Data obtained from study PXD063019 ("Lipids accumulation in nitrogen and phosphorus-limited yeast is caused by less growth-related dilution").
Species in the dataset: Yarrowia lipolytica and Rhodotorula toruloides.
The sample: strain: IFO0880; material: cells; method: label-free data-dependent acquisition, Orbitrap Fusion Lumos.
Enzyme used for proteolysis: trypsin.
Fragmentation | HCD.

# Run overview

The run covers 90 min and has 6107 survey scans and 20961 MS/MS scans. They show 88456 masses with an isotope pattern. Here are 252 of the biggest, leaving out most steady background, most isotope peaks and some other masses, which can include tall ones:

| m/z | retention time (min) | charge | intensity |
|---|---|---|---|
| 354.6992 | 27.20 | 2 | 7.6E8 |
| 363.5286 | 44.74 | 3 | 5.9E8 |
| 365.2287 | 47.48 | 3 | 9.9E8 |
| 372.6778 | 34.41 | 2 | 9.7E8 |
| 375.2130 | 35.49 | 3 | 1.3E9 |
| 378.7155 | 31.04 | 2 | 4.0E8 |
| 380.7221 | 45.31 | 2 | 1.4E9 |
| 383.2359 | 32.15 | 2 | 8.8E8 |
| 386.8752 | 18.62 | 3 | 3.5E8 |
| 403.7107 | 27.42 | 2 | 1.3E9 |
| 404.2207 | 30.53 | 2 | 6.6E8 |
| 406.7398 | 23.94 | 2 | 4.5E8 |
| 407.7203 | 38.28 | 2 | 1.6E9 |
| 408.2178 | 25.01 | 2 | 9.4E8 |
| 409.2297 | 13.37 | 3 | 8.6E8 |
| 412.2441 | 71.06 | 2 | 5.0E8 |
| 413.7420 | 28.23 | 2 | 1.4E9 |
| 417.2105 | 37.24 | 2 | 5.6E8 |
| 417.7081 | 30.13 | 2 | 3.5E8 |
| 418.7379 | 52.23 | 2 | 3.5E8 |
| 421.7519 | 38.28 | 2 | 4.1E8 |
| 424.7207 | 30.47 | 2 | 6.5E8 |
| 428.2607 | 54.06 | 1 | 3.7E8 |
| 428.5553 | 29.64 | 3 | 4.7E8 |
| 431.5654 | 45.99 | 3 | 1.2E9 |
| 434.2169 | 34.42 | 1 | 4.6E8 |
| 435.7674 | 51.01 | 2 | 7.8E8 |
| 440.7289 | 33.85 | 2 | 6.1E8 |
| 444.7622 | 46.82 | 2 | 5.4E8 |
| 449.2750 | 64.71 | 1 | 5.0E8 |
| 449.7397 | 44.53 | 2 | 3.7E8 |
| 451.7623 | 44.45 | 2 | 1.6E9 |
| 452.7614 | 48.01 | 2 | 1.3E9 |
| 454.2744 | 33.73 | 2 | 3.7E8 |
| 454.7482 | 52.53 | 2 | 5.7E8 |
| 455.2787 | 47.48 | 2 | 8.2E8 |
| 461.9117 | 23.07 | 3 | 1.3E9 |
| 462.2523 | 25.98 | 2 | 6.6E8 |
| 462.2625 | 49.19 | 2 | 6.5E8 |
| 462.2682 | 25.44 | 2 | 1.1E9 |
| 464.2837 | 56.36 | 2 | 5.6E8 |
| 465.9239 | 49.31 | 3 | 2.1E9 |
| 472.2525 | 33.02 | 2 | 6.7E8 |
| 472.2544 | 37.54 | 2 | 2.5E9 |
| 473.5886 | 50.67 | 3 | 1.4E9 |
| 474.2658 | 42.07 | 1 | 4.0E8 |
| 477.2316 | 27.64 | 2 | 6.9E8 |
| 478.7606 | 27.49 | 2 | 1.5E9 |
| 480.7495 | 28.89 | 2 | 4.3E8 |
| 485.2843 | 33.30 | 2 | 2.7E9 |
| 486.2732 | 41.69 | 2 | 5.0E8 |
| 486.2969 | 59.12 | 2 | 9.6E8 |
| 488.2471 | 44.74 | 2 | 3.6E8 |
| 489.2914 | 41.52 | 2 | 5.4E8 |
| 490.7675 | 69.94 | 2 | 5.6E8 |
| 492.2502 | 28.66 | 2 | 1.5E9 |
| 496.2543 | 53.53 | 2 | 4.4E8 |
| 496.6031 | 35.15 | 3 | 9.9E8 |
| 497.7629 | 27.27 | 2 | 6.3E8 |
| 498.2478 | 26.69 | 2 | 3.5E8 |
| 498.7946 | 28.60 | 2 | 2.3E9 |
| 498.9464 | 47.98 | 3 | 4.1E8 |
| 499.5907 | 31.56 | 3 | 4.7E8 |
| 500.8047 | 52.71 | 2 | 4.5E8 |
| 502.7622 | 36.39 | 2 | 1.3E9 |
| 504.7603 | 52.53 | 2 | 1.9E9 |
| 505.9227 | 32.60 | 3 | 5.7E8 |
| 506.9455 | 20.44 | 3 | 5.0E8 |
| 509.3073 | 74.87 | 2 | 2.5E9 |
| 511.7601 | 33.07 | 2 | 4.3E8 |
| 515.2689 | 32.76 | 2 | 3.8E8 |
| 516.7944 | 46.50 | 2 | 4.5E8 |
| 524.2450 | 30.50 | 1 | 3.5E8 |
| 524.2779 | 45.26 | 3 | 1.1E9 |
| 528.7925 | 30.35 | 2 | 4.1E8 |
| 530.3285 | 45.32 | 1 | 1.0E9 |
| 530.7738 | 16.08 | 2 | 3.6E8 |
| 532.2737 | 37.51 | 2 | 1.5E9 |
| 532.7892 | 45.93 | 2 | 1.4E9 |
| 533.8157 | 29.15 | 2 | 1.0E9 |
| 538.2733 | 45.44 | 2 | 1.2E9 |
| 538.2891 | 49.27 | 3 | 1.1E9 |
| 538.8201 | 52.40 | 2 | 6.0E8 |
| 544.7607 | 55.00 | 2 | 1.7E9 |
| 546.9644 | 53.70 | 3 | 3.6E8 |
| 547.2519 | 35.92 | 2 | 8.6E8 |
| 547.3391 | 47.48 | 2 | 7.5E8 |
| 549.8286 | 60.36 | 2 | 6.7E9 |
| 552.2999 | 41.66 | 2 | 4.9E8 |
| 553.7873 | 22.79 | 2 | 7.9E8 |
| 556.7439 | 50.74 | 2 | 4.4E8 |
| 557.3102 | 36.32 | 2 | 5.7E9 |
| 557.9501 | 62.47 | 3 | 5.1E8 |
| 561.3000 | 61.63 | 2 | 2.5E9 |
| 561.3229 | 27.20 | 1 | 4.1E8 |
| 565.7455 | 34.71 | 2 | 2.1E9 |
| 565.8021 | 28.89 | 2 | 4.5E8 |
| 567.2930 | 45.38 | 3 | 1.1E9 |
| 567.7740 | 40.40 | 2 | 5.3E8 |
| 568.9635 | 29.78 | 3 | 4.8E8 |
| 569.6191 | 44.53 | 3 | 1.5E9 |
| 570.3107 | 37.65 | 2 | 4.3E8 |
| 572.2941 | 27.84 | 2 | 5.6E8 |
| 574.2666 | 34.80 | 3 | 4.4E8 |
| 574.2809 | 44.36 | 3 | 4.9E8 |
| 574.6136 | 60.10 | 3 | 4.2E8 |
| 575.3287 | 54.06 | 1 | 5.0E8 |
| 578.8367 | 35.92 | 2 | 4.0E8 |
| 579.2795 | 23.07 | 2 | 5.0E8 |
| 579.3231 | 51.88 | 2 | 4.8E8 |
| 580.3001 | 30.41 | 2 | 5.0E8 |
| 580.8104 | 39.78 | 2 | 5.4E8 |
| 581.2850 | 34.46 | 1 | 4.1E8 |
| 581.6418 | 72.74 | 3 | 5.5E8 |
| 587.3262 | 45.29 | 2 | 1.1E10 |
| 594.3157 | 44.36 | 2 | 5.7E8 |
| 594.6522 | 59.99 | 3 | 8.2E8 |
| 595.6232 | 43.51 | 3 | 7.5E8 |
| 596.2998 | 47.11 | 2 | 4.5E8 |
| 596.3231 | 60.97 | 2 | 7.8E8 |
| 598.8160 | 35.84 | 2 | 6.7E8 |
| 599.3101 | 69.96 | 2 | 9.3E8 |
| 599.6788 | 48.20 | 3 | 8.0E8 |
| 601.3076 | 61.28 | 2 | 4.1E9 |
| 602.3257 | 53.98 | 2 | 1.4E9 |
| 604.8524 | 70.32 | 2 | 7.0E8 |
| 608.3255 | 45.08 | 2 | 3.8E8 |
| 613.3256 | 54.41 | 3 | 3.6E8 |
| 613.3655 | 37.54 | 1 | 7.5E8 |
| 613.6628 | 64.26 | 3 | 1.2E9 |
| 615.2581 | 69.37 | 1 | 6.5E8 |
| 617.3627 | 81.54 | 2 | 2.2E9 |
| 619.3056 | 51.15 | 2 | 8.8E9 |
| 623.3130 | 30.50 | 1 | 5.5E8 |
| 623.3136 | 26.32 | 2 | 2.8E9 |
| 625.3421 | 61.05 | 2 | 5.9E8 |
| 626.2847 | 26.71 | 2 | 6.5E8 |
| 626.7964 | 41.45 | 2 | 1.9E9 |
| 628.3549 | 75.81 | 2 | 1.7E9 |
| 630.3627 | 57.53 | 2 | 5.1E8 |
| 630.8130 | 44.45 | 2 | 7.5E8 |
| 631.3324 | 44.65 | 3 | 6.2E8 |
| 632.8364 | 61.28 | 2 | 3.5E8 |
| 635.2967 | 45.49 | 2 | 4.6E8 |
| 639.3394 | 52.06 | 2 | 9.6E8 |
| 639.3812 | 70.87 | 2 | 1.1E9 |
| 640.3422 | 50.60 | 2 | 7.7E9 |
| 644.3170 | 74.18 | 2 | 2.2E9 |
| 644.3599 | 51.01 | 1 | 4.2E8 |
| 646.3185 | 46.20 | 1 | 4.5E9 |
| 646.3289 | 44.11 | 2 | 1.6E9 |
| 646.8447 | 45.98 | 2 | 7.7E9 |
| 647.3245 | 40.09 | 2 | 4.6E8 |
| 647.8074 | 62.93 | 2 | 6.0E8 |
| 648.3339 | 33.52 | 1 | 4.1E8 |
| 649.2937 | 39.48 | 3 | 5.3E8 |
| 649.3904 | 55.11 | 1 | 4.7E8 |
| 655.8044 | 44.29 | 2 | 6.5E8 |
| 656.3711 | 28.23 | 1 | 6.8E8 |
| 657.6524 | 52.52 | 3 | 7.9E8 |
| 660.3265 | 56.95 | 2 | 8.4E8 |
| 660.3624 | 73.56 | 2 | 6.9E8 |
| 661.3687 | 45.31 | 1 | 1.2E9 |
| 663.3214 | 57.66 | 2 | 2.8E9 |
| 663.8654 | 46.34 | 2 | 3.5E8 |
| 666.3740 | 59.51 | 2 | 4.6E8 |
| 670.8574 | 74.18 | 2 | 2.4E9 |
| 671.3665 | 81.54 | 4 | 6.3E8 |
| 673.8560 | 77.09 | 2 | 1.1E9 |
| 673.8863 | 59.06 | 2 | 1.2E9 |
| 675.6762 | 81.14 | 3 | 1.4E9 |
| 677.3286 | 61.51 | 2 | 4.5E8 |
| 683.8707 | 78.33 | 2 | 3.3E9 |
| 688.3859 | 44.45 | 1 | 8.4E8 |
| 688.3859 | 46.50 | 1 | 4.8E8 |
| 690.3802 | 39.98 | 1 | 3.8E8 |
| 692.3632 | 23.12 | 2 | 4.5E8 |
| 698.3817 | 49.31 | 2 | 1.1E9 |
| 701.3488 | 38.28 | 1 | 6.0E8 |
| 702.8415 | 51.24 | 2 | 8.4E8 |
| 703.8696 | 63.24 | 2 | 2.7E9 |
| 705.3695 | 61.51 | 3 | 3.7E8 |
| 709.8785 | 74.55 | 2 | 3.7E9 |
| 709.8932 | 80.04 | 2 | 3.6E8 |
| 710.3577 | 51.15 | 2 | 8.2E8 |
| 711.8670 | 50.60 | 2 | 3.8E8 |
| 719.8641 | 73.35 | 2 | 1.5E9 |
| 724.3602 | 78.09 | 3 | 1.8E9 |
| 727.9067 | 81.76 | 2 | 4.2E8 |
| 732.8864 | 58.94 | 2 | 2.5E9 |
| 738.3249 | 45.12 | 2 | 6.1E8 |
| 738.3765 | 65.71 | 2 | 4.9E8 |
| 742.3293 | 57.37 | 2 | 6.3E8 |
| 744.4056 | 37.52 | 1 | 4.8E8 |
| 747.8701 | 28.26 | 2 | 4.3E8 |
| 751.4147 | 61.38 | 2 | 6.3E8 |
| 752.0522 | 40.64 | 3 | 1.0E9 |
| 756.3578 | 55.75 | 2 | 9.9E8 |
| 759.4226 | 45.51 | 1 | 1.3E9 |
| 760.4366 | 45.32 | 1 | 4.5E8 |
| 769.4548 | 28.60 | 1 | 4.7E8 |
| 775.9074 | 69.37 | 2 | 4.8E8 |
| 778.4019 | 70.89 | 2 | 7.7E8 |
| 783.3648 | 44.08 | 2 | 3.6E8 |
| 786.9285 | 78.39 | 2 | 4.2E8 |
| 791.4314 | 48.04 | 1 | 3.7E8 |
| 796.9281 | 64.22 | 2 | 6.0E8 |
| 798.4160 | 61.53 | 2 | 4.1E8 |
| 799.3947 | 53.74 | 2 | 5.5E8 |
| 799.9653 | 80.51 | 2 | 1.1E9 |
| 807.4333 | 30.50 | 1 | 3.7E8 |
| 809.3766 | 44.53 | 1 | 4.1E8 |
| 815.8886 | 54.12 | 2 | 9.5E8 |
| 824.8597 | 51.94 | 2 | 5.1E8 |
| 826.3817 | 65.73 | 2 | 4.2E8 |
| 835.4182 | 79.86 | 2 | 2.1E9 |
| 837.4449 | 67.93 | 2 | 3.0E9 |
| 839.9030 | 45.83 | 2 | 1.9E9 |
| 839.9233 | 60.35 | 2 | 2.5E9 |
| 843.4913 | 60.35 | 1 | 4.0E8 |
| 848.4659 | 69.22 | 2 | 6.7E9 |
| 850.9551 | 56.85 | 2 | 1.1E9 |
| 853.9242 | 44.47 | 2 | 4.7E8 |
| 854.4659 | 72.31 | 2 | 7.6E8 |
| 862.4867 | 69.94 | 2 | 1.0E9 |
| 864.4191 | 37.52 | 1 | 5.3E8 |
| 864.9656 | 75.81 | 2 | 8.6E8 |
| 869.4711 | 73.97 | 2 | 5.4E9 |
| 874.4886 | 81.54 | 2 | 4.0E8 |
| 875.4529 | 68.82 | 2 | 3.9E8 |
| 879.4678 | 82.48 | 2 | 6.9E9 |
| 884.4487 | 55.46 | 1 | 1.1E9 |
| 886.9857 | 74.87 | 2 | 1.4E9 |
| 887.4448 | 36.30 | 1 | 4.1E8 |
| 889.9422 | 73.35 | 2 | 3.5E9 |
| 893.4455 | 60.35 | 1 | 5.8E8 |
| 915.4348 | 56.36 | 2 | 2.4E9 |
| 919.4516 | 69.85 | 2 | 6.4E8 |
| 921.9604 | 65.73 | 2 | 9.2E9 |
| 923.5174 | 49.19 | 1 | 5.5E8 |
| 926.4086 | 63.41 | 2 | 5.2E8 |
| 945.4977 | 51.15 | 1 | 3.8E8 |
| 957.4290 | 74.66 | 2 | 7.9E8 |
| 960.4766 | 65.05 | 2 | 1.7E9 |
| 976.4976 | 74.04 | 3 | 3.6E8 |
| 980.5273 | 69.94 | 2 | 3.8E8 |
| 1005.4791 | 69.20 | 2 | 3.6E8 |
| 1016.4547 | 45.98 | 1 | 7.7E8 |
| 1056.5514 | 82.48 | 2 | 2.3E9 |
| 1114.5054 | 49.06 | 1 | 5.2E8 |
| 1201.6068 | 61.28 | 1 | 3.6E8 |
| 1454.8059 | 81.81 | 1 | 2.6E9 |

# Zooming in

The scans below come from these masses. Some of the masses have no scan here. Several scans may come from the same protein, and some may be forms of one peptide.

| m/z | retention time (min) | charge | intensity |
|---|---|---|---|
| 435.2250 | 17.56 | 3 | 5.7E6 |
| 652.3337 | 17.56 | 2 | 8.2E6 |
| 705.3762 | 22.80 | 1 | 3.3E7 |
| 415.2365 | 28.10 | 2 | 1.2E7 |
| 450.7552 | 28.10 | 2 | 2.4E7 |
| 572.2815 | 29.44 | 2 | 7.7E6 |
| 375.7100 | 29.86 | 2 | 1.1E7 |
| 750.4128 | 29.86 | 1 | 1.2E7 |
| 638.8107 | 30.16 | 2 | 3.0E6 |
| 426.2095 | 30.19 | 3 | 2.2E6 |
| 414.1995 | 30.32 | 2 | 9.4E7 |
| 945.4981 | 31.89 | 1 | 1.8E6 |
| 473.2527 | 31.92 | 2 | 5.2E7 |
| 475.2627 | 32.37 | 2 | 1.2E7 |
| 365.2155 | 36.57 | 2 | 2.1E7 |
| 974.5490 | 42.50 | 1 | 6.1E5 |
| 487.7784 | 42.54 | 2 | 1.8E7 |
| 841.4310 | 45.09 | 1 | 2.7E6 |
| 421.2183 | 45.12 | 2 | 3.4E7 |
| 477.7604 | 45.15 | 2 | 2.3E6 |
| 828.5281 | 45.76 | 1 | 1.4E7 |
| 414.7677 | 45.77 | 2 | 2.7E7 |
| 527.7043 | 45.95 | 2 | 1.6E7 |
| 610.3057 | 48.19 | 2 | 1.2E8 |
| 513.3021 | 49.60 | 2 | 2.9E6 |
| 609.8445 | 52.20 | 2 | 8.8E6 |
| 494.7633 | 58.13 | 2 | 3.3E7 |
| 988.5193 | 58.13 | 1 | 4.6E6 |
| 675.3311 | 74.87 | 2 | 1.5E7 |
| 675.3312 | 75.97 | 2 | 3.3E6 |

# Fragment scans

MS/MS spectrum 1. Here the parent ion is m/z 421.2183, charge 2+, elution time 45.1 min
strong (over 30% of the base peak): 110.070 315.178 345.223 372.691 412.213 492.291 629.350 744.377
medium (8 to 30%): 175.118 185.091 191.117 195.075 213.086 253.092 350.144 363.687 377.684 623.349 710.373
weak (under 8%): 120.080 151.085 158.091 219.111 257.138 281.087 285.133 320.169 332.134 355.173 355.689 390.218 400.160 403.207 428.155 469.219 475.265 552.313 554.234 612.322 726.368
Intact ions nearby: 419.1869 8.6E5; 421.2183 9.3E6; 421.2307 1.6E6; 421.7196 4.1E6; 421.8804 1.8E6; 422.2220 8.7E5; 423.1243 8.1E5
Proposed sequence: PDHFGIR
Chance of being right: 99%
Source protein: General negative regulator of transcription subunit 1 (AAT19DRAFT_13623, A0A2T0AC32)
Peak identities: immonium H at 110.070 | immonium F at 120.080 | y1-NH3 at 158.091 | y1 at 175.118 | a2 at 185.091 | b2-H2O at 195.075 | b2 at 213.086 | internal-DH at 253.092 | internal-HF-CO at 257.138 | internal-HF at 285.133 | y5^2 at 315.178 | b3-H2O at 332.134 | y3 at 345.223 | b3 at 350.144 | y6-H2O^2 at 363.687 | y6^2 at 372.691 | internal-DHF at 400.160 | precursor-H2O^2 at 412.213 | y4-NH3 at 475.265 | y4 at 492.291 | b5 at 554.234 | y5-NH3 at 612.322 | y5 at 629.350 | y6-H2O at 726.368 | y6 at 744.377

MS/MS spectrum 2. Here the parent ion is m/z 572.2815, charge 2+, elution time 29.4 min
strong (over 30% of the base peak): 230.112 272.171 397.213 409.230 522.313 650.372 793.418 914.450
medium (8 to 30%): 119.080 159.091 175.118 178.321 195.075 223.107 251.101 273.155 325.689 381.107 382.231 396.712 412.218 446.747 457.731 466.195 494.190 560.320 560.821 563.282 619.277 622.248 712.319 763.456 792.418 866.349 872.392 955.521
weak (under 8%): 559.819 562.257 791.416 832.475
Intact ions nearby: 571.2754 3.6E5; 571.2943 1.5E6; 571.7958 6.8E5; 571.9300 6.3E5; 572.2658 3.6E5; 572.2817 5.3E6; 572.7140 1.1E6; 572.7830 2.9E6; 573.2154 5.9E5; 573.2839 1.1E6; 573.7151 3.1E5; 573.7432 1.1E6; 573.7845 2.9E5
Proposed sequence: TQC(triox)LQLHPR
Chance of being right: 90%
Source protein: General negative regulator of transcription subunit 1 (AAT19DRAFT_13623, A0A2T0AC32)
Peak identities: y1 at 175.118 | b2 at 230.112 | y2 at 272.171 | y5^2 at 325.689 | b3 at 381.107 | y6^2 at 382.231 | y3 at 409.230 | y7^2 at 457.731 | a4 at 466.195 | b4 at 494.190 | y4 at 522.313 | b5 at 622.248 | y5 at 650.372 | y6 at 763.456 | b7 at 872.392 | y7 at 914.450

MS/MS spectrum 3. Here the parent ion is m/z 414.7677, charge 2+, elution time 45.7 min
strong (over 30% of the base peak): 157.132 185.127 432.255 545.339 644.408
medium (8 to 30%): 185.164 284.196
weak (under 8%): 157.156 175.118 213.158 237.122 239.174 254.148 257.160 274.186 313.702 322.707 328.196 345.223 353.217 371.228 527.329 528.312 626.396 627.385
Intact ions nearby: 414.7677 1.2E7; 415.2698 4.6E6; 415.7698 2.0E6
Proposed sequence: AIVLSAVR
Chance of being right: 99%
Source protein: a variant or close relative of General negative regulator of transcription subunit 1 (AAT19DRAFT_13623, A0A2T0AC32)
Peak identities: a2 at 157.132 | y1 at 175.118 | b2 at 185.127 | internal-IV-CO at 185.164 | internal-IV at 213.158 | y2-NH3 at 257.160 | y2 at 274.186 | b3 at 284.196 | y6-H2O^2 at 313.702 | y6^2 at 322.707 | y3-NH3 at 328.196 | y3 at 345.223 | internal-VLSA at 371.228 | y4 at 432.255 | y5-H2O at 527.329 | y5-NH3 at 528.312 | y5 at 545.339 | y6-H2O at 626.396 | y6-NH3 at 627.385 | y6 at 644.408

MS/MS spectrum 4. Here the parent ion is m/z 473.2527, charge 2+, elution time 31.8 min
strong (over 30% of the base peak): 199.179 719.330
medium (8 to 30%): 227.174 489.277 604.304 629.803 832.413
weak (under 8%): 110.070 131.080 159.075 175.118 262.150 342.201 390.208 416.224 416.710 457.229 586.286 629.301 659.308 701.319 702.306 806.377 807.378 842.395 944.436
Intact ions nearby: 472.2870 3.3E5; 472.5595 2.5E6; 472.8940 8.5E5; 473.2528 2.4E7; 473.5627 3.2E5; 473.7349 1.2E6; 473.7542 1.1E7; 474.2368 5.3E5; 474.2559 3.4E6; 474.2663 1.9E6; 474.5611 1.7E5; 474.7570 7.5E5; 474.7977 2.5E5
Proposed sequence: LLDDVQSR
Chance of being right: 99%
Source protein: General negative regulator of transcription subunit 1 (AAT19DRAFT_13623, A0A2T0AC32)
Peak identities: y1 at 175.118 | a2 at 199.179 | b2 at 227.174 | y2 at 262.150 | b3 at 342.201 | y3 at 390.208 | y7^2 at 416.710 | b4 at 457.229 | y4 at 489.277 | y5-H2O at 586.286 | y5 at 604.304 | y6-H2O at 701.319 | y6-NH3 at 702.306 | y6 at 719.330 | y7 at 832.413

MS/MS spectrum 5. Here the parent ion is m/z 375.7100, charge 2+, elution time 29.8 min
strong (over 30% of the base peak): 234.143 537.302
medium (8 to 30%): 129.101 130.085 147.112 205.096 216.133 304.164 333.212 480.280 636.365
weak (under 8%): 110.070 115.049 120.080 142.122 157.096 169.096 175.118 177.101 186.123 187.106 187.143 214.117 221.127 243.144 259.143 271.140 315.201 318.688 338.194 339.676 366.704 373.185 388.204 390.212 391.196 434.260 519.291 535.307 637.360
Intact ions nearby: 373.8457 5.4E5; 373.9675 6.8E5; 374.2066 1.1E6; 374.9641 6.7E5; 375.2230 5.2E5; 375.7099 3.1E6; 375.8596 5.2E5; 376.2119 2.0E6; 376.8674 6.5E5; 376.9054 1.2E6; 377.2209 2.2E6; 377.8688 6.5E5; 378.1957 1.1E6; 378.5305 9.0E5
Proposed sequence: GGVGFVSK
Chance of being right: 99%
Source protein: NADH-cytochrome b5 reductase (FGENESH: predicted gene_3.399, A0A0K3CBS1)
Peak identities: b2 at 115.049 | immonium F at 120.080 | y1-H2O at 129.101 | y1-NH3 at 130.085 | y1 at 147.112 | internal-GV at 157.096 | internal-VS-H2O at 169.096 | internal-GF-CO at 177.101 | a3 at 186.123 | internal-VS at 187.106 | internal-GF at 205.096 | b3 at 214.117 | y2-H2O at 216.133 | y2 at 234.143 | a4 at 243.144 | b4 at 271.140 | internal-VGF at 304.164 | y3-H2O at 315.201 | y6^2 at 318.688 | y3 at 333.212 | y7-H2O^2 at 338.194 | precursor-H2O^2 at 366.704 | internal-GFVS at 391.196 | y4 at 480.280 | y5-H2O at 519.291 | y5 at 537.302 | y6 at 636.365

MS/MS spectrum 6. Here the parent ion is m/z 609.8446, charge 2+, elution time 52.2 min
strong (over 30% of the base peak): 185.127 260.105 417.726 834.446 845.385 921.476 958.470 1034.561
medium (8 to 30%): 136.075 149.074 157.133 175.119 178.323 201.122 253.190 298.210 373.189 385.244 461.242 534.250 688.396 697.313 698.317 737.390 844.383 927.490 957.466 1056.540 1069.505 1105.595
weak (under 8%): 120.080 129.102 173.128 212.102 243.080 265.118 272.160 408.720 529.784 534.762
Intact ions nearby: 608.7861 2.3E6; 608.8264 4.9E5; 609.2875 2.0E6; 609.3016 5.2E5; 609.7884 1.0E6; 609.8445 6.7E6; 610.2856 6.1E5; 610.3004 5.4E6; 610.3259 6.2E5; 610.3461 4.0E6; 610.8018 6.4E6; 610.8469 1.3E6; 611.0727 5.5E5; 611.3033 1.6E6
Proposed sequence: IAISPNTAIYR
Chance of being right: 99%
Source protein: NADH-cytochrome b5 reductase (FGENESH: predicted gene_3.399, A0A0K3CBS1)
Peak identities: immonium Y at 136.075 | a2 at 157.133 | internal-IS-CO at 173.128 | y1 at 175.119 | b2 at 185.127 | internal-IS at 201.122 | internal-PN at 212.102 | internal-AIS at 272.160 | b3 at 298.210 | b4 at 385.244 | y7-H2O^2 at 408.720 | y7^2 at 417.726 | y8^2 at 461.242 | y6 at 737.390 | y7 at 834.446 | y8 at 921.476 | y9 at 1034.561 | y10 at 1105.595
Probably co-isolated: MQLFYNDTGK (2+), giving b2 at 260.105 | b3 at 373.189 | y5 at 534.250 | y6 at 697.313 | y7 at 844.383 | y8 at 957.466

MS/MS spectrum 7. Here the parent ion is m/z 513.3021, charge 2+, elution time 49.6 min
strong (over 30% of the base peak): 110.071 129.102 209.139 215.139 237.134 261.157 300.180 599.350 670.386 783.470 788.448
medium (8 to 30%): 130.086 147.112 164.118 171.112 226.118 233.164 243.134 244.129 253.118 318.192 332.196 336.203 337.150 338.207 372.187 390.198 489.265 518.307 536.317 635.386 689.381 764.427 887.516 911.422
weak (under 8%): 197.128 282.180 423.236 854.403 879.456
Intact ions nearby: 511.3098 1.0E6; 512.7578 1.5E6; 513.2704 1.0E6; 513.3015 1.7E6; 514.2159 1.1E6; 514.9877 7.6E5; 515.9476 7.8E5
Proposed sequence: EIIAPVVER
Chance of being right: 90%
Source protein: General negative regulator of transcription subunit 1 (AAT19DRAFT_13623, A0A2T0AC32)
Peak identities: a2 at 215.139 | b2 at 243.134 | internal-IAP at 282.180 | y5^2 at 300.180 | b3-H2O at 338.207 | y5 at 599.350 | y6 at 670.386 | y7 at 783.470

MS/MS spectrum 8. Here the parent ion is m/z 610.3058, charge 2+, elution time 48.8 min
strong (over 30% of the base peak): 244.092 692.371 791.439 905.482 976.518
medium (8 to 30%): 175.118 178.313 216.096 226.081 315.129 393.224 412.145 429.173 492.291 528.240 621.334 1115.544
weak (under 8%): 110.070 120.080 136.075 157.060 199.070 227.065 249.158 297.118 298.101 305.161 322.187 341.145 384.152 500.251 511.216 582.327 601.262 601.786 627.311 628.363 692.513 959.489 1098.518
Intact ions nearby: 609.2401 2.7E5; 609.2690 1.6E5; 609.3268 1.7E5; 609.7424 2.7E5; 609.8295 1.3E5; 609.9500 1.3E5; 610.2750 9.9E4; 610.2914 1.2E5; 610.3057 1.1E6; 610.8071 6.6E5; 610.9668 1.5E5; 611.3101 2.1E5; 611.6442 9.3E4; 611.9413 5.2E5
Proposed sequence: NEANVAEVAFR
Chance of being right: 99%
Source protein: U3 small nucleolar RNA-associated protein 5 (Rt10032_c18g5960, A0A511KNI1)
Peak identities: immonium F at 120.080 | y1 at 175.118 | a2 at 216.096 | b2-H2O at 226.081 | b2-NH3 at 227.065 | b2 at 244.092 | b3-H2O at 297.118 | b3-NH3 at 298.101 | y2-NH3 at 305.161 | b3 at 315.129 | y2 at 322.187 | y3 at 393.224 | b4-NH3 at 412.145 | b4 at 429.173 | y4 at 492.291 | b5-NH3 at 511.216 | b5 at 528.240 | precursor-NH3^2 at 601.786 | y5 at 621.334 | y6 at 692.371 | y7 at 791.439 | y8 at 905.482 | y9-NH3 at 959.489 | y9 at 976.518

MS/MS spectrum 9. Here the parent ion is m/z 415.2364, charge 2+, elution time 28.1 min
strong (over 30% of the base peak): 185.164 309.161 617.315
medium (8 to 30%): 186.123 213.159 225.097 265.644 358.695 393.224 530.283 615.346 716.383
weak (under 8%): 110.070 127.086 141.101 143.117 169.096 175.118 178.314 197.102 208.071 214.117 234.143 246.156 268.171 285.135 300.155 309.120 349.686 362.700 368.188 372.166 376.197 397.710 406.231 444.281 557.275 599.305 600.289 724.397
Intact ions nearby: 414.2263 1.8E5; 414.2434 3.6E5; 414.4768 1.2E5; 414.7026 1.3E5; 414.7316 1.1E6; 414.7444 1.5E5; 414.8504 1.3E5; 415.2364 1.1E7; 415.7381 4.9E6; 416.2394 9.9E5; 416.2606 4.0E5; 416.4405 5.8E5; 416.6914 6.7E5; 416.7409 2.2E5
Proposed sequence: LVSHFAR
Chance of being right: 99%
Source protein: General negative regulator of transcription subunit 1 (AAT19DRAFT_13623, A0A2T0AC32)
Peak identities: immonium H at 110.070 | y1 at 175.118 | a2 at 185.164 | internal-SH-CO at 197.102 | b2 at 213.159 | internal-SH at 225.097 | y2 at 246.156 | y4^2 at 265.644 | internal-HF at 285.135 | y5-H2O^2 at 300.155 | y5^2 at 309.161 | y6-H2O^2 at 349.686 | y6^2 at 358.695 | internal-SHF at 372.166 | y3-NH3 at 376.197 | y3 at 393.224 | precursor-H2O^2 at 406.231 | y4 at 530.283 | y5-H2O at 599.305 | y5-NH3 at 600.289 | y5 at 617.315 | y6 at 716.383

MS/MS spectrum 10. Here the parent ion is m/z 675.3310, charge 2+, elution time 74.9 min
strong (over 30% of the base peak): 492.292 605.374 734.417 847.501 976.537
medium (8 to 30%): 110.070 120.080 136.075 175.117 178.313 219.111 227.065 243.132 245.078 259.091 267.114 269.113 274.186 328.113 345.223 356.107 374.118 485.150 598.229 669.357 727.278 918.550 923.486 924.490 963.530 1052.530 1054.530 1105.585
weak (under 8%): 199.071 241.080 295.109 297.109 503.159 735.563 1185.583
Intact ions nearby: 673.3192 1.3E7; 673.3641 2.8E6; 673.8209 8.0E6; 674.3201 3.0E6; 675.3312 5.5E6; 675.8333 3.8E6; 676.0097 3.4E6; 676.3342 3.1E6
Proposed sequence: EDEELELFAVR
Chance of being right: 99%
Source protein: BY PROTMAP: gi|342320440|gb|EGU12380.1| Proteophosphoglycan ppg4 [Rhodotorula glutinis ATCC 204091] (FGENESH: predicted gene_7.350, A0A0K3CEF7)
Peak identities: immonium F at 120.080 | y1 at 175.117 | internal-FA at 219.111 | b2-H2O at 227.065 | internal-EE-H2O at 241.080 | internal-EL at 243.132 | b2 at 245.078 | internal-EE at 259.091 | y2 at 274.186 | y3 at 345.223 | b3-H2O at 356.107 | b3 at 374.118 | b4-H2O at 485.150 | y4 at 492.292 | b4 at 503.159 | b5-H2O at 598.229 | y5 at 605.374 | b6-H2O at 727.278 | y6 at 734.417 | y7 at 847.501 | y8 at 976.537 | y9 at 1105.585

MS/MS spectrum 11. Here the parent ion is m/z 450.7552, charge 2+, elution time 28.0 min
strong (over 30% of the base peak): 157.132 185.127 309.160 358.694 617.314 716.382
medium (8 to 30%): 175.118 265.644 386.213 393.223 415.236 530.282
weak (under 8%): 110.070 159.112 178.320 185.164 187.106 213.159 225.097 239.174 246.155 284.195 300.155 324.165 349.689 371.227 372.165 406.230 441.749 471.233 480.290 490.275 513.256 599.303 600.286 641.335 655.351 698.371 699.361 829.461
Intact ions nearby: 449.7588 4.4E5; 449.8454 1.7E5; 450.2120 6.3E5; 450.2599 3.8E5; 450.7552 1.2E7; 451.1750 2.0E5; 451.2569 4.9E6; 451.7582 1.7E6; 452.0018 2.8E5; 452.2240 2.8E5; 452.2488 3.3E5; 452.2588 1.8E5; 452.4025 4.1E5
Against scan 9, the neutral mass is about 71.04 Da heavier. The two peak together, so the shorter may have broken off the longer in the ion source. Recurring here: scan 9's y2, y3, y4, y4^2, y5, y5^2, y6 and y6^2. Moved by the same mass: scan 9's b2 to 284.195 (b3 here).
Proposed sequence: ALVSHFAR
Chance of being right: 99%
Source protein: General negative regulator of transcription subunit 1 (AAT19DRAFT_13623, A0A2T0AC32)
Peak identities: immonium H at 110.070 | a2 at 157.132 | internal-VS-CO at 159.112 | y1 at 175.118 | b2 at 185.127 | internal-LV-CO at 185.164 | internal-VS at 187.106 | internal-LV at 213.159 | internal-SH at 225.097 | y2 at 246.155 | y4^2 at 265.644 | b3 at 284.195 | y5-H2O^2 at 300.155 | y5^2 at 309.160 | internal-VSH at 324.165 | y6-H2O^2 at 349.689 | y6^2 at 358.694 | b4 at 371.227 | internal-SHF at 372.165 | y3 at 393.223 | y7-H2O^2 at 406.230 | y7^2 at 415.236 | precursor-H2O^2 at 441.749 | internal-VSHF at 471.233 | b5-H2O at 490.275 | y4-NH3 at 513.256 | y4 at 530.282 | y5-H2O at 599.303 | y5-NH3 at 600.286 | y5 at 617.314 | b6 at 655.351 | y6-H2O at 698.371 | y6-NH3 at 699.361 | y6 at 716.382 | y7 at 829.461

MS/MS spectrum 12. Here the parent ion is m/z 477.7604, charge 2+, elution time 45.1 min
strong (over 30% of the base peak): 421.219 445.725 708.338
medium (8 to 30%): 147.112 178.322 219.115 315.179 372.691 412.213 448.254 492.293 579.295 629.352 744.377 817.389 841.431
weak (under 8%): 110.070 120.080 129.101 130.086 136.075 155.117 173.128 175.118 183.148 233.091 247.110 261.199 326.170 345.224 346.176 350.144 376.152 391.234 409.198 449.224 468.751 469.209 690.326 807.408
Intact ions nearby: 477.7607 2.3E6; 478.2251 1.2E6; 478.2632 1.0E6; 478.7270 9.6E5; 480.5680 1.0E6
Compared with scan 1, the neutral mass is about 113.08 Da heavier. The peaks in common include that scan's y1, y3, y4, y5, y5^2, y6 and y6^2. Moved by the same mass: scan 1's b2 to 326.170 (b3 here).
Proposed sequence: LPDHFGIR
Chance of being right: 99%
Source protein: General negative regulator of transcription subunit 1 (AAT19DRAFT_13623, A0A2T0AC32)
Peak identities: immonium H at 110.070 | immonium F at 120.080 | y1 at 175.118 | a2 at 183.148 | y5^2 at 315.179 | b3 at 326.170 | y3 at 345.224 | internal-PDH at 350.144 | y6^2 at 372.691 | y7-H2O^2 at 412.213 | y7^2 at 421.219 | precursor-H2O^2 at 468.751 | y4 at 492.293 | y5 at 629.352 | y6 at 744.377 | y7 at 841.431

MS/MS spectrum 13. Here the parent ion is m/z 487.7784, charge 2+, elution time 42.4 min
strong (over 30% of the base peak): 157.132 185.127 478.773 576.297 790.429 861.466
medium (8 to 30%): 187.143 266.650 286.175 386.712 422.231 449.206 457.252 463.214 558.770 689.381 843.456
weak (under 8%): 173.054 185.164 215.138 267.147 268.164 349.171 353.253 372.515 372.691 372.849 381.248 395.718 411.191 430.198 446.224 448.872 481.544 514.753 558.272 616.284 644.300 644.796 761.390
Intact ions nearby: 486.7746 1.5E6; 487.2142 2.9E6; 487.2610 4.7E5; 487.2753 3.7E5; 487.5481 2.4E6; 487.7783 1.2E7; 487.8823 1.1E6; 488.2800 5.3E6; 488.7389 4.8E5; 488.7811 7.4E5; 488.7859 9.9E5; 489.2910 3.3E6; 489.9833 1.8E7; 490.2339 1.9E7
Proposed sequence: LATLLNSDK
Chance of being right: 99%
Source protein: General negative regulator of transcription subunit 1 (AAT19DRAFT_13623, A0A2T0AC32)
Peak identities: a2 at 157.132 | b2 at 185.127 | internal-TL-CO at 187.143 | internal-TL at 215.138 | b3-H2O at 268.164 | b3 at 286.175 | y3 at 349.171 | b4-H2O at 381.248 | y7-H2O^2 at 386.712 | y7^2 at 395.718 | y8-H2O^2 at 422.231 | y4 at 463.214 | precursor-H2O^2 at 478.773 | y5 at 576.297 | y6 at 689.381 | y7 at 790.429 | y8-H2O at 843.456 | y8 at 861.466

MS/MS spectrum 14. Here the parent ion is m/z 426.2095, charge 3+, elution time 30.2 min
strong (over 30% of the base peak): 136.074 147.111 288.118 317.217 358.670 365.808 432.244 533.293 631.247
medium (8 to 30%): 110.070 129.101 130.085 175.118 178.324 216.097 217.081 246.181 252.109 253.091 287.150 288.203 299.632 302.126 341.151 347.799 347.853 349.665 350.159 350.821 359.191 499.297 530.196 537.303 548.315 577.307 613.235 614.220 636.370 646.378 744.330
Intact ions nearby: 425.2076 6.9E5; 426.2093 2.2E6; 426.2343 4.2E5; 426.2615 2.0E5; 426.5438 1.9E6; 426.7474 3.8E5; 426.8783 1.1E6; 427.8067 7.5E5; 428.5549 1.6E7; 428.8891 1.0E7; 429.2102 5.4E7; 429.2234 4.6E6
Proposed sequence: YNHDTLTDAVK
Chance of being right: 99%
Source protein: Autophagy-related protein 11 (FGENESH: predicted gene_3.268, A0A0K3CFH6)
Peak identities: immonium H at 110.070 | y1-H2O at 129.101 | y1-NH3 at 130.085 | immonium Y at 136.074 | y1 at 147.111 | internal-DT at 217.081 | y2 at 246.181 | internal-NH at 252.109 | internal-HD at 253.091 | internal-TDA at 288.118 | y3 at 317.217 | y4 at 432.244 | b4 at 530.196 | y5 at 533.293 | b5-H2O at 613.235 | b5-NH3 at 614.220 | b5 at 631.247 | y6 at 646.378 | b6 at 744.330

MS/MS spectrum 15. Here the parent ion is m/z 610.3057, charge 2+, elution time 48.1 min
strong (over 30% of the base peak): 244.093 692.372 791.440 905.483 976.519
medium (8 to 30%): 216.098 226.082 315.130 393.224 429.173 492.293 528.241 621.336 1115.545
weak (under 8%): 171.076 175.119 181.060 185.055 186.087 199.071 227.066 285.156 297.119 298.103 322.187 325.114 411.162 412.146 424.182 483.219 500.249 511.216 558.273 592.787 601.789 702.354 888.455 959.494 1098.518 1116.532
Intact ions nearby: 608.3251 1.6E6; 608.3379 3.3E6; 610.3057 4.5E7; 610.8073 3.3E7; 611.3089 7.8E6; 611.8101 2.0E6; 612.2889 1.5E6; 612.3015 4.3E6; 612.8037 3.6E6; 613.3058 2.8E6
Same precursor as scan 8. The peaks in common include that scan's y2, y3, y4, y5, y6, y7, y8 and y9.
Proposed sequence: NEANVAEVAFR
Chance of being right: 99%
Source protein: U3 small nucleolar RNA-associated protein 5 (Rt10032_c18g5960, A0A511KNI1)
Peak identities: y1 at 175.119 | internal-AN at 186.087 | a2 at 216.098 | b2-H2O at 226.082 | b2-NH3 at 227.066 | b2 at 244.093 | internal-ANV at 285.156 | b3-H2O at 297.119 | b3-NH3 at 298.103 | b3 at 315.130 | y2 at 322.187 | y3 at 393.224 | b4-H2O at 411.162 | b4-NH3 at 412.146 | b4 at 429.173 | y4 at 492.293 | a5 at 500.249 | b5-NH3 at 511.216 | b5 at 528.241 | precursor-NH3^2 at 601.789 | y5 at 621.336 | y6 at 692.372 | y7 at 791.440 | y8-NH3 at 888.455 | y8 at 905.483 | y9-NH3 at 959.494 | y9 at 976.519

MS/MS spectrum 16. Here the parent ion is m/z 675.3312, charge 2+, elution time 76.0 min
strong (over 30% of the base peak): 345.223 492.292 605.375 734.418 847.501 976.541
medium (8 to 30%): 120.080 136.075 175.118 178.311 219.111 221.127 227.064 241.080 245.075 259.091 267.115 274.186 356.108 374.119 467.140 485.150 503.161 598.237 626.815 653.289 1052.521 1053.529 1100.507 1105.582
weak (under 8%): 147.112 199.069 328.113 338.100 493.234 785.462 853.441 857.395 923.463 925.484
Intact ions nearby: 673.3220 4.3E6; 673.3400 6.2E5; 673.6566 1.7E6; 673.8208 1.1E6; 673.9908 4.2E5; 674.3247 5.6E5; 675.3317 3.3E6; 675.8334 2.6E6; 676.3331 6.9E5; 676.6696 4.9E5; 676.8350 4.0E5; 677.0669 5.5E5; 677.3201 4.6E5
Same precursor as scan 10. Recurring here: that scan's y2, y3, y4, y5, y6, y7, y8 and y9.
Proposed sequence: EDEELELFAVR
Chance of being right: 99%
Source protein: BY PROTMAP: gi|342320440|gb|EGU12380.1| Proteophosphoglycan ppg4 [Rhodotorula glutinis ATCC 204091] (FGENESH: predicted gene_7.350, A0A0K3CEF7)
Peak identities: immonium F at 120.080 | y1 at 175.118 | internal-FA at 219.111 | b2-H2O at 227.064 | internal-EE-H2O at 241.080 | b2 at 245.075 | internal-EE at 259.091 | y2 at 274.186 | y3 at 345.223 | b3-H2O at 356.108 | b3 at 374.119 | b4-H2O at 485.150 | y4 at 492.292 | b4 at 503.161 | b5-H2O at 598.237 | y5 at 605.375 | y6 at 734.418 | y7 at 847.501 | y8 at 976.541 | y9 at 1105.582

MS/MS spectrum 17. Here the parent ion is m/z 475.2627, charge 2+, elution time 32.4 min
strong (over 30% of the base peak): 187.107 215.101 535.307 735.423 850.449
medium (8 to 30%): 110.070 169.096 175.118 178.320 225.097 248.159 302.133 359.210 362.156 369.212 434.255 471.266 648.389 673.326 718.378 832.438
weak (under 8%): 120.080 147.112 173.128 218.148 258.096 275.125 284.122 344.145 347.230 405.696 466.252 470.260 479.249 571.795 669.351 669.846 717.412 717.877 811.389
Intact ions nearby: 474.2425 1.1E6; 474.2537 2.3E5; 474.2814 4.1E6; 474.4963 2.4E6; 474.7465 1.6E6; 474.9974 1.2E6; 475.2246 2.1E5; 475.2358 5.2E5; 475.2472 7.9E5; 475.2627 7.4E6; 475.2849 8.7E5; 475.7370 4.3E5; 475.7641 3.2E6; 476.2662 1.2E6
Proposed sequence: VDSLTSVTK
Chance of being right: 99%
Source protein: Autophagy-related protein 11 (FGENESH: predicted gene_3.268, A0A0K3CFH6)
Peak identities: y1 at 147.112 | a2 at 187.107 | b2 at 215.101 | y2 at 248.159 | b3-H2O at 284.122 | b3 at 302.133 | y3 at 347.230 | y7-H2O^2 at 359.210 | y4 at 434.255 | precursor-H2O^2 at 466.252 | y5 at 535.307 | y6 at 648.389 | y7-H2O at 717.412 | y7 at 735.423 | y8-H2O at 832.438 | y8 at 850.449

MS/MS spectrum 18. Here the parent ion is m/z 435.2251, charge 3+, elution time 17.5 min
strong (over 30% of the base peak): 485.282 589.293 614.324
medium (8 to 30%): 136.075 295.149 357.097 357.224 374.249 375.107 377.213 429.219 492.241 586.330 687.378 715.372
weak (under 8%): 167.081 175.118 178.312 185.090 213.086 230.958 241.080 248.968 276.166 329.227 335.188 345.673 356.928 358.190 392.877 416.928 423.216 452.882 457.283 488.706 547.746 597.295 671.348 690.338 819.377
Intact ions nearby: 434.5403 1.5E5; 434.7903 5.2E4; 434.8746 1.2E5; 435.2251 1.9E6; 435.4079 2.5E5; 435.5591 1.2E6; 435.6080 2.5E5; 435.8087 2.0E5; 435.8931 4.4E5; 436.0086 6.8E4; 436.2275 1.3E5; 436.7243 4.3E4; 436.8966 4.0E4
Proposed sequence: RSLQETPDTTR
Chance of being right: 99%
Source protein: BY PROTMAP: gi|472584498|gb|EMS22092.1| MFS transporter, siderophore-iron:H+ symporter [Rhodosporidium toruloides NP11] gi|647395161|emb|CDR36381.1| RHTO0S02e01376g1_1 [Rhodosporidium toruloides] (FGENESH: predicted gene_17.118, A0A0K3CP58)
Peak identities: y1 at 175.118 | internal-PD-CO at 185.090 | internal-PD at 213.086 | y2 at 276.166 | y5^2 at 295.149 | a3 at 329.227 | y6^2 at 345.673 | b3 at 357.224 | b6^2 at 358.190 | y3 at 377.213 | precursor-H2O^3 at 429.219 | b4 at 485.282 | y4 at 492.241 | a5 at 586.330 | y5 at 589.293 | b5-NH3 at 597.295 | b5 at 614.324 | a6 at 687.378 | y6 at 690.338 | b6 at 715.372 | y7 at 819.377

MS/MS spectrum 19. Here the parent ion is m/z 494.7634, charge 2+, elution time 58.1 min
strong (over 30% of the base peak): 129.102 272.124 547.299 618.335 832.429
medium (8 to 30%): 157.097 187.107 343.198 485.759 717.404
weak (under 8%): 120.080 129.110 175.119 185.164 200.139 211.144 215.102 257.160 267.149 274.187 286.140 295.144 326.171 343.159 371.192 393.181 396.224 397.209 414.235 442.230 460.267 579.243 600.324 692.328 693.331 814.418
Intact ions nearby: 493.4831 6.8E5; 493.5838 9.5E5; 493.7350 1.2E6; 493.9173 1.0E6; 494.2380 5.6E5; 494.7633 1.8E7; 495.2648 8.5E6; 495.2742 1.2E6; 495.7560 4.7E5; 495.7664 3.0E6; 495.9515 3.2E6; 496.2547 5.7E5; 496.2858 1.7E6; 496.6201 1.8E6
Proposed sequence: GVDVASWVR
Chance of being right: 99%
Source protein: General negative regulator of transcription subunit 1 (AAT19DRAFT_13623, A0A2T0AC32)
Peak identities: a2 at 129.102 | b2 at 157.097 | y1 at 175.119 | internal-VD-CO at 187.107 | internal-VD at 215.102 | y2-NH3 at 257.160 | b3 at 272.124 | y2 at 274.187 | internal-DVA at 286.140 | a4 at 343.198 | b4 at 371.192 | a5 at 414.235 | b5 at 442.230 | y3 at 460.267 | precursor-H2O^2 at 485.759 | y4 at 547.299 | y5-H2O at 600.324 | y5 at 618.335 | y6 at 717.404 | y7 at 832.429

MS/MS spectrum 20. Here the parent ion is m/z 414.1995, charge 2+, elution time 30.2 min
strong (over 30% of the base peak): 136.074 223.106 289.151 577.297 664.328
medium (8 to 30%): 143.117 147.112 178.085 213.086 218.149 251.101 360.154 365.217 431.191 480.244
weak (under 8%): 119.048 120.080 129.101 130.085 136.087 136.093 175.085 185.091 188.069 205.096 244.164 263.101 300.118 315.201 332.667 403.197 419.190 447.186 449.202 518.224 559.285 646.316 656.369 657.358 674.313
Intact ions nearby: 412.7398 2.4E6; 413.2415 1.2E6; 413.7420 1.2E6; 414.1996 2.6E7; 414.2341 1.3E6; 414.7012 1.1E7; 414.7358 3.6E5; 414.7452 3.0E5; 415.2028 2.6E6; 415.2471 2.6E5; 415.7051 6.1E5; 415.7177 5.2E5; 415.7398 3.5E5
Proposed sequence: YSPDFAK
Chance of being right: 99%
Source protein: NADH-cytochrome b5 reductase (FGENESH: predicted gene_3.399, A0A0K3CBS1)
Peak identities: immonium F at 120.080 | y1-H2O at 129.101 | y1-NH3 at 130.085 | immonium Y at 136.074 | y1 at 147.112 | internal-SP at 185.091 | internal-PD at 213.086 | y2 at 218.149 | a2 at 223.106 | b2 at 251.101 | internal-DF at 263.101 | y5^2 at 289.151 | internal-SPD at 300.118 | y6^2 at 332.667 | internal-PDF at 360.154 | y3 at 365.217 | internal-PDFA at 431.191 | internal-SPDF at 447.186 | y4 at 480.244 | y5-H2O at 559.285 | y5 at 577.297 | y6-H2O at 646.316 | y6 at 664.328

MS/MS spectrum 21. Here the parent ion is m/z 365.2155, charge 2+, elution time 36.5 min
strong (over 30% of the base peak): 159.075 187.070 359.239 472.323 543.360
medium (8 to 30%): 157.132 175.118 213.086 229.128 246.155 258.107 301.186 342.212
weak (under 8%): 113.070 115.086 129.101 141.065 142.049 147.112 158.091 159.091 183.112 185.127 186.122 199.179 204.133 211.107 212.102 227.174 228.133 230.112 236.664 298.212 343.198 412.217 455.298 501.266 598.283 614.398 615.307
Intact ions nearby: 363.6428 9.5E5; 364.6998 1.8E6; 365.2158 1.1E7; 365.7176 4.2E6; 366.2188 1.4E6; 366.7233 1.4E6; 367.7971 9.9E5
Proposed sequence: DAAILAR
Chance of being right: 70%
Runners-up: other (30%)
Peak identities: internal-AI-CO at 157.132 | y1-NH3 at 158.091 | a2 at 159.075 | y1 at 175.118 | internal-AI at 185.127 | b2 at 187.070 | internal-IL-CO at 199.179 | internal-IL at 227.174 | y2-NH3 at 229.128 | a3 at 230.112 | y4^2 at 236.664 | y2 at 246.155 | b3 at 258.107 | internal-AIL at 298.212 | y3-NH3 at 342.212 | y3 at 359.239 | y4-NH3 at 455.298 | y4 at 472.323 | y5 at 543.360 | y6 at 614.398

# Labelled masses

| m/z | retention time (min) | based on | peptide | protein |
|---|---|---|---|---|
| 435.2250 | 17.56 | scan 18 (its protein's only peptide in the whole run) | RSLQETPDTTR | BY PROTMAP: gi|472584498|gb|EMS22092.1| MFS transporter, siderophore-iron:H+ symporter [Rhodosporidium toruloides NP11] gi|647395161|emb|CDR36381.1| RHTO0S02e01376g1_1 [Rhodosporidium toruloides] (A0A0K3CP58) (rests on one peptide) |
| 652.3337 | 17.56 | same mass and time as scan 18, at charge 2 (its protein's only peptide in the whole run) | RSLQETPDTTR | BY PROTMAP: gi|472584498|gb|EMS22092.1| MFS transporter, siderophore-iron:H+ symporter [Rhodosporidium toruloides NP11] gi|647395161|emb|CDR36381.1| RHTO0S02e01376g1_1 [Rhodosporidium toruloides] (A0A0K3CP58) (rests on one peptide) |
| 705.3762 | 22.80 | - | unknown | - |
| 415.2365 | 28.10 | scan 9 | LVSHFAR | General negative regulator of transcription subunit 1 (A0A2T0AC32) |
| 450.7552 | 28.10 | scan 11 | ALVSHFAR | General negative regulator of transcription subunit 1 (A0A2T0AC32) |
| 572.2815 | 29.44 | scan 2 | TQC(triox)LQLHPR | General negative regulator of transcription subunit 1 (A0A2T0AC32) |
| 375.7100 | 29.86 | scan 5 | GGVGFVSK | NADH-cytochrome b5 reductase (A0A0K3CBS1) |
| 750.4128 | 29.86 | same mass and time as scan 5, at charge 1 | GGVGFVSK | NADH-cytochrome b5 reductase (A0A0K3CBS1) |
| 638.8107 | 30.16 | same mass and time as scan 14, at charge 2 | YNHDTLTDAVK | Autophagy-related protein 11 (A0A0K3CFH6) |
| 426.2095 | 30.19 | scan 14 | YNHDTLTDAVK | Autophagy-related protein 11 (A0A0K3CFH6) |
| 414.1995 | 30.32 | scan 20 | YSPDFAK | NADH-cytochrome b5 reductase (A0A0K3CBS1) |
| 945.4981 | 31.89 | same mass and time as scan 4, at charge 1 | LLDDVQSR | General negative regulator of transcription subunit 1 (A0A2T0AC32) |
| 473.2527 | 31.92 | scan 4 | LLDDVQSR | General negative regulator of transcription subunit 1 (A0A2T0AC32) |
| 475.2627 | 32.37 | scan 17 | VDSLTSVTK | Autophagy-related protein 11 (A0A0K3CFH6) |
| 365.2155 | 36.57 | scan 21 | DAAILAR (uncertain) | - |
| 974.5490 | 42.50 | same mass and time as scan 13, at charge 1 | LATLLNSDK | General negative regulator of transcription subunit 1 (A0A2T0AC32) |
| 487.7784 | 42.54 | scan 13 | LATLLNSDK | General negative regulator of transcription subunit 1 (A0A2T0AC32) |
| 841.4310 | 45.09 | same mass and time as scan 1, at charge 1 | PDHFGIR | General negative regulator of transcription subunit 1 (A0A2T0AC32) |
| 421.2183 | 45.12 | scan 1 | PDHFGIR | General negative regulator of transcription subunit 1 (A0A2T0AC32) |
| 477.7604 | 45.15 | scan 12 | LPDHFGIR | General negative regulator of transcription subunit 1 (A0A2T0AC32) |
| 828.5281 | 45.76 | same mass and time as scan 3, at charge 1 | AIVLSAVR | a variant or close relative of General negative regulator of transcription subunit 1 (A0A2T0AC32) |
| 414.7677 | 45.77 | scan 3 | AIVLSAVR | a variant or close relative of General negative regulator of transcription subunit 1 (A0A2T0AC32) |
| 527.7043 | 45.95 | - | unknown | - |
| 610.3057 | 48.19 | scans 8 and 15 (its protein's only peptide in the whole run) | NEANVAEVAFR | U3 small nucleolar RNA-associated protein 5 (A0A511KNI1) (rests on one peptide) |
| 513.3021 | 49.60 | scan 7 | EIIAPVVER | General negative regulator of transcription subunit 1 (A0A2T0AC32) |
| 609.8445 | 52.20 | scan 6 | IAISPNTAIYR | NADH-cytochrome b5 reductase (A0A0K3CBS1) |
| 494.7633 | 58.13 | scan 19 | GVDVASWVR | General negative regulator of transcription subunit 1 (A0A2T0AC32) |
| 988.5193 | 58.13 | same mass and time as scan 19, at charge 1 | GVDVASWVR | General negative regulator of transcription subunit 1 (A0A2T0AC32) |
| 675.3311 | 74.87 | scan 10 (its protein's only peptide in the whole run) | EDEELELFAVR | BY PROTMAP: gi|342320440|gb|EGU12380.1| Proteophosphoglycan ppg4 [Rhodotorula glutinis ATCC 204091] (A0A0K3CEF7) (rests on one peptide) |
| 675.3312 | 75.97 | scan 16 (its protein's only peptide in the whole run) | EDEELELFAVR | BY PROTMAP: gi|342320440|gb|EGU12380.1| Proteophosphoglycan ppg4 [Rhodotorula glutinis ATCC 204091] (A0A0K3CEF7) (rests on one peptide) |

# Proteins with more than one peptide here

- Scans 1, 2, 3, 4, 7, 9, 11, 12, 13 and 19: 10 peptides of General negative regulator of transcription subunit 1 (AAT19DRAFT_13623, A0A2T0AC32) or of its close relatives.
- Scans 5, 6 and 20: 3 peptides of NADH-cytochrome b5 reductase (FGENESH: predicted gene_3.399, A0A0K3CBS1). These scans cover residues 76-86, 166-172 and 247-254 of its 307 residues.
- Scans 14 and 17: 2 peptides of Autophagy-related protein 11 (FGENESH: predicted gene_3.268, A0A0K3CFH6). These scans cover residues 901-911 and 914-922 of its 1462 residues.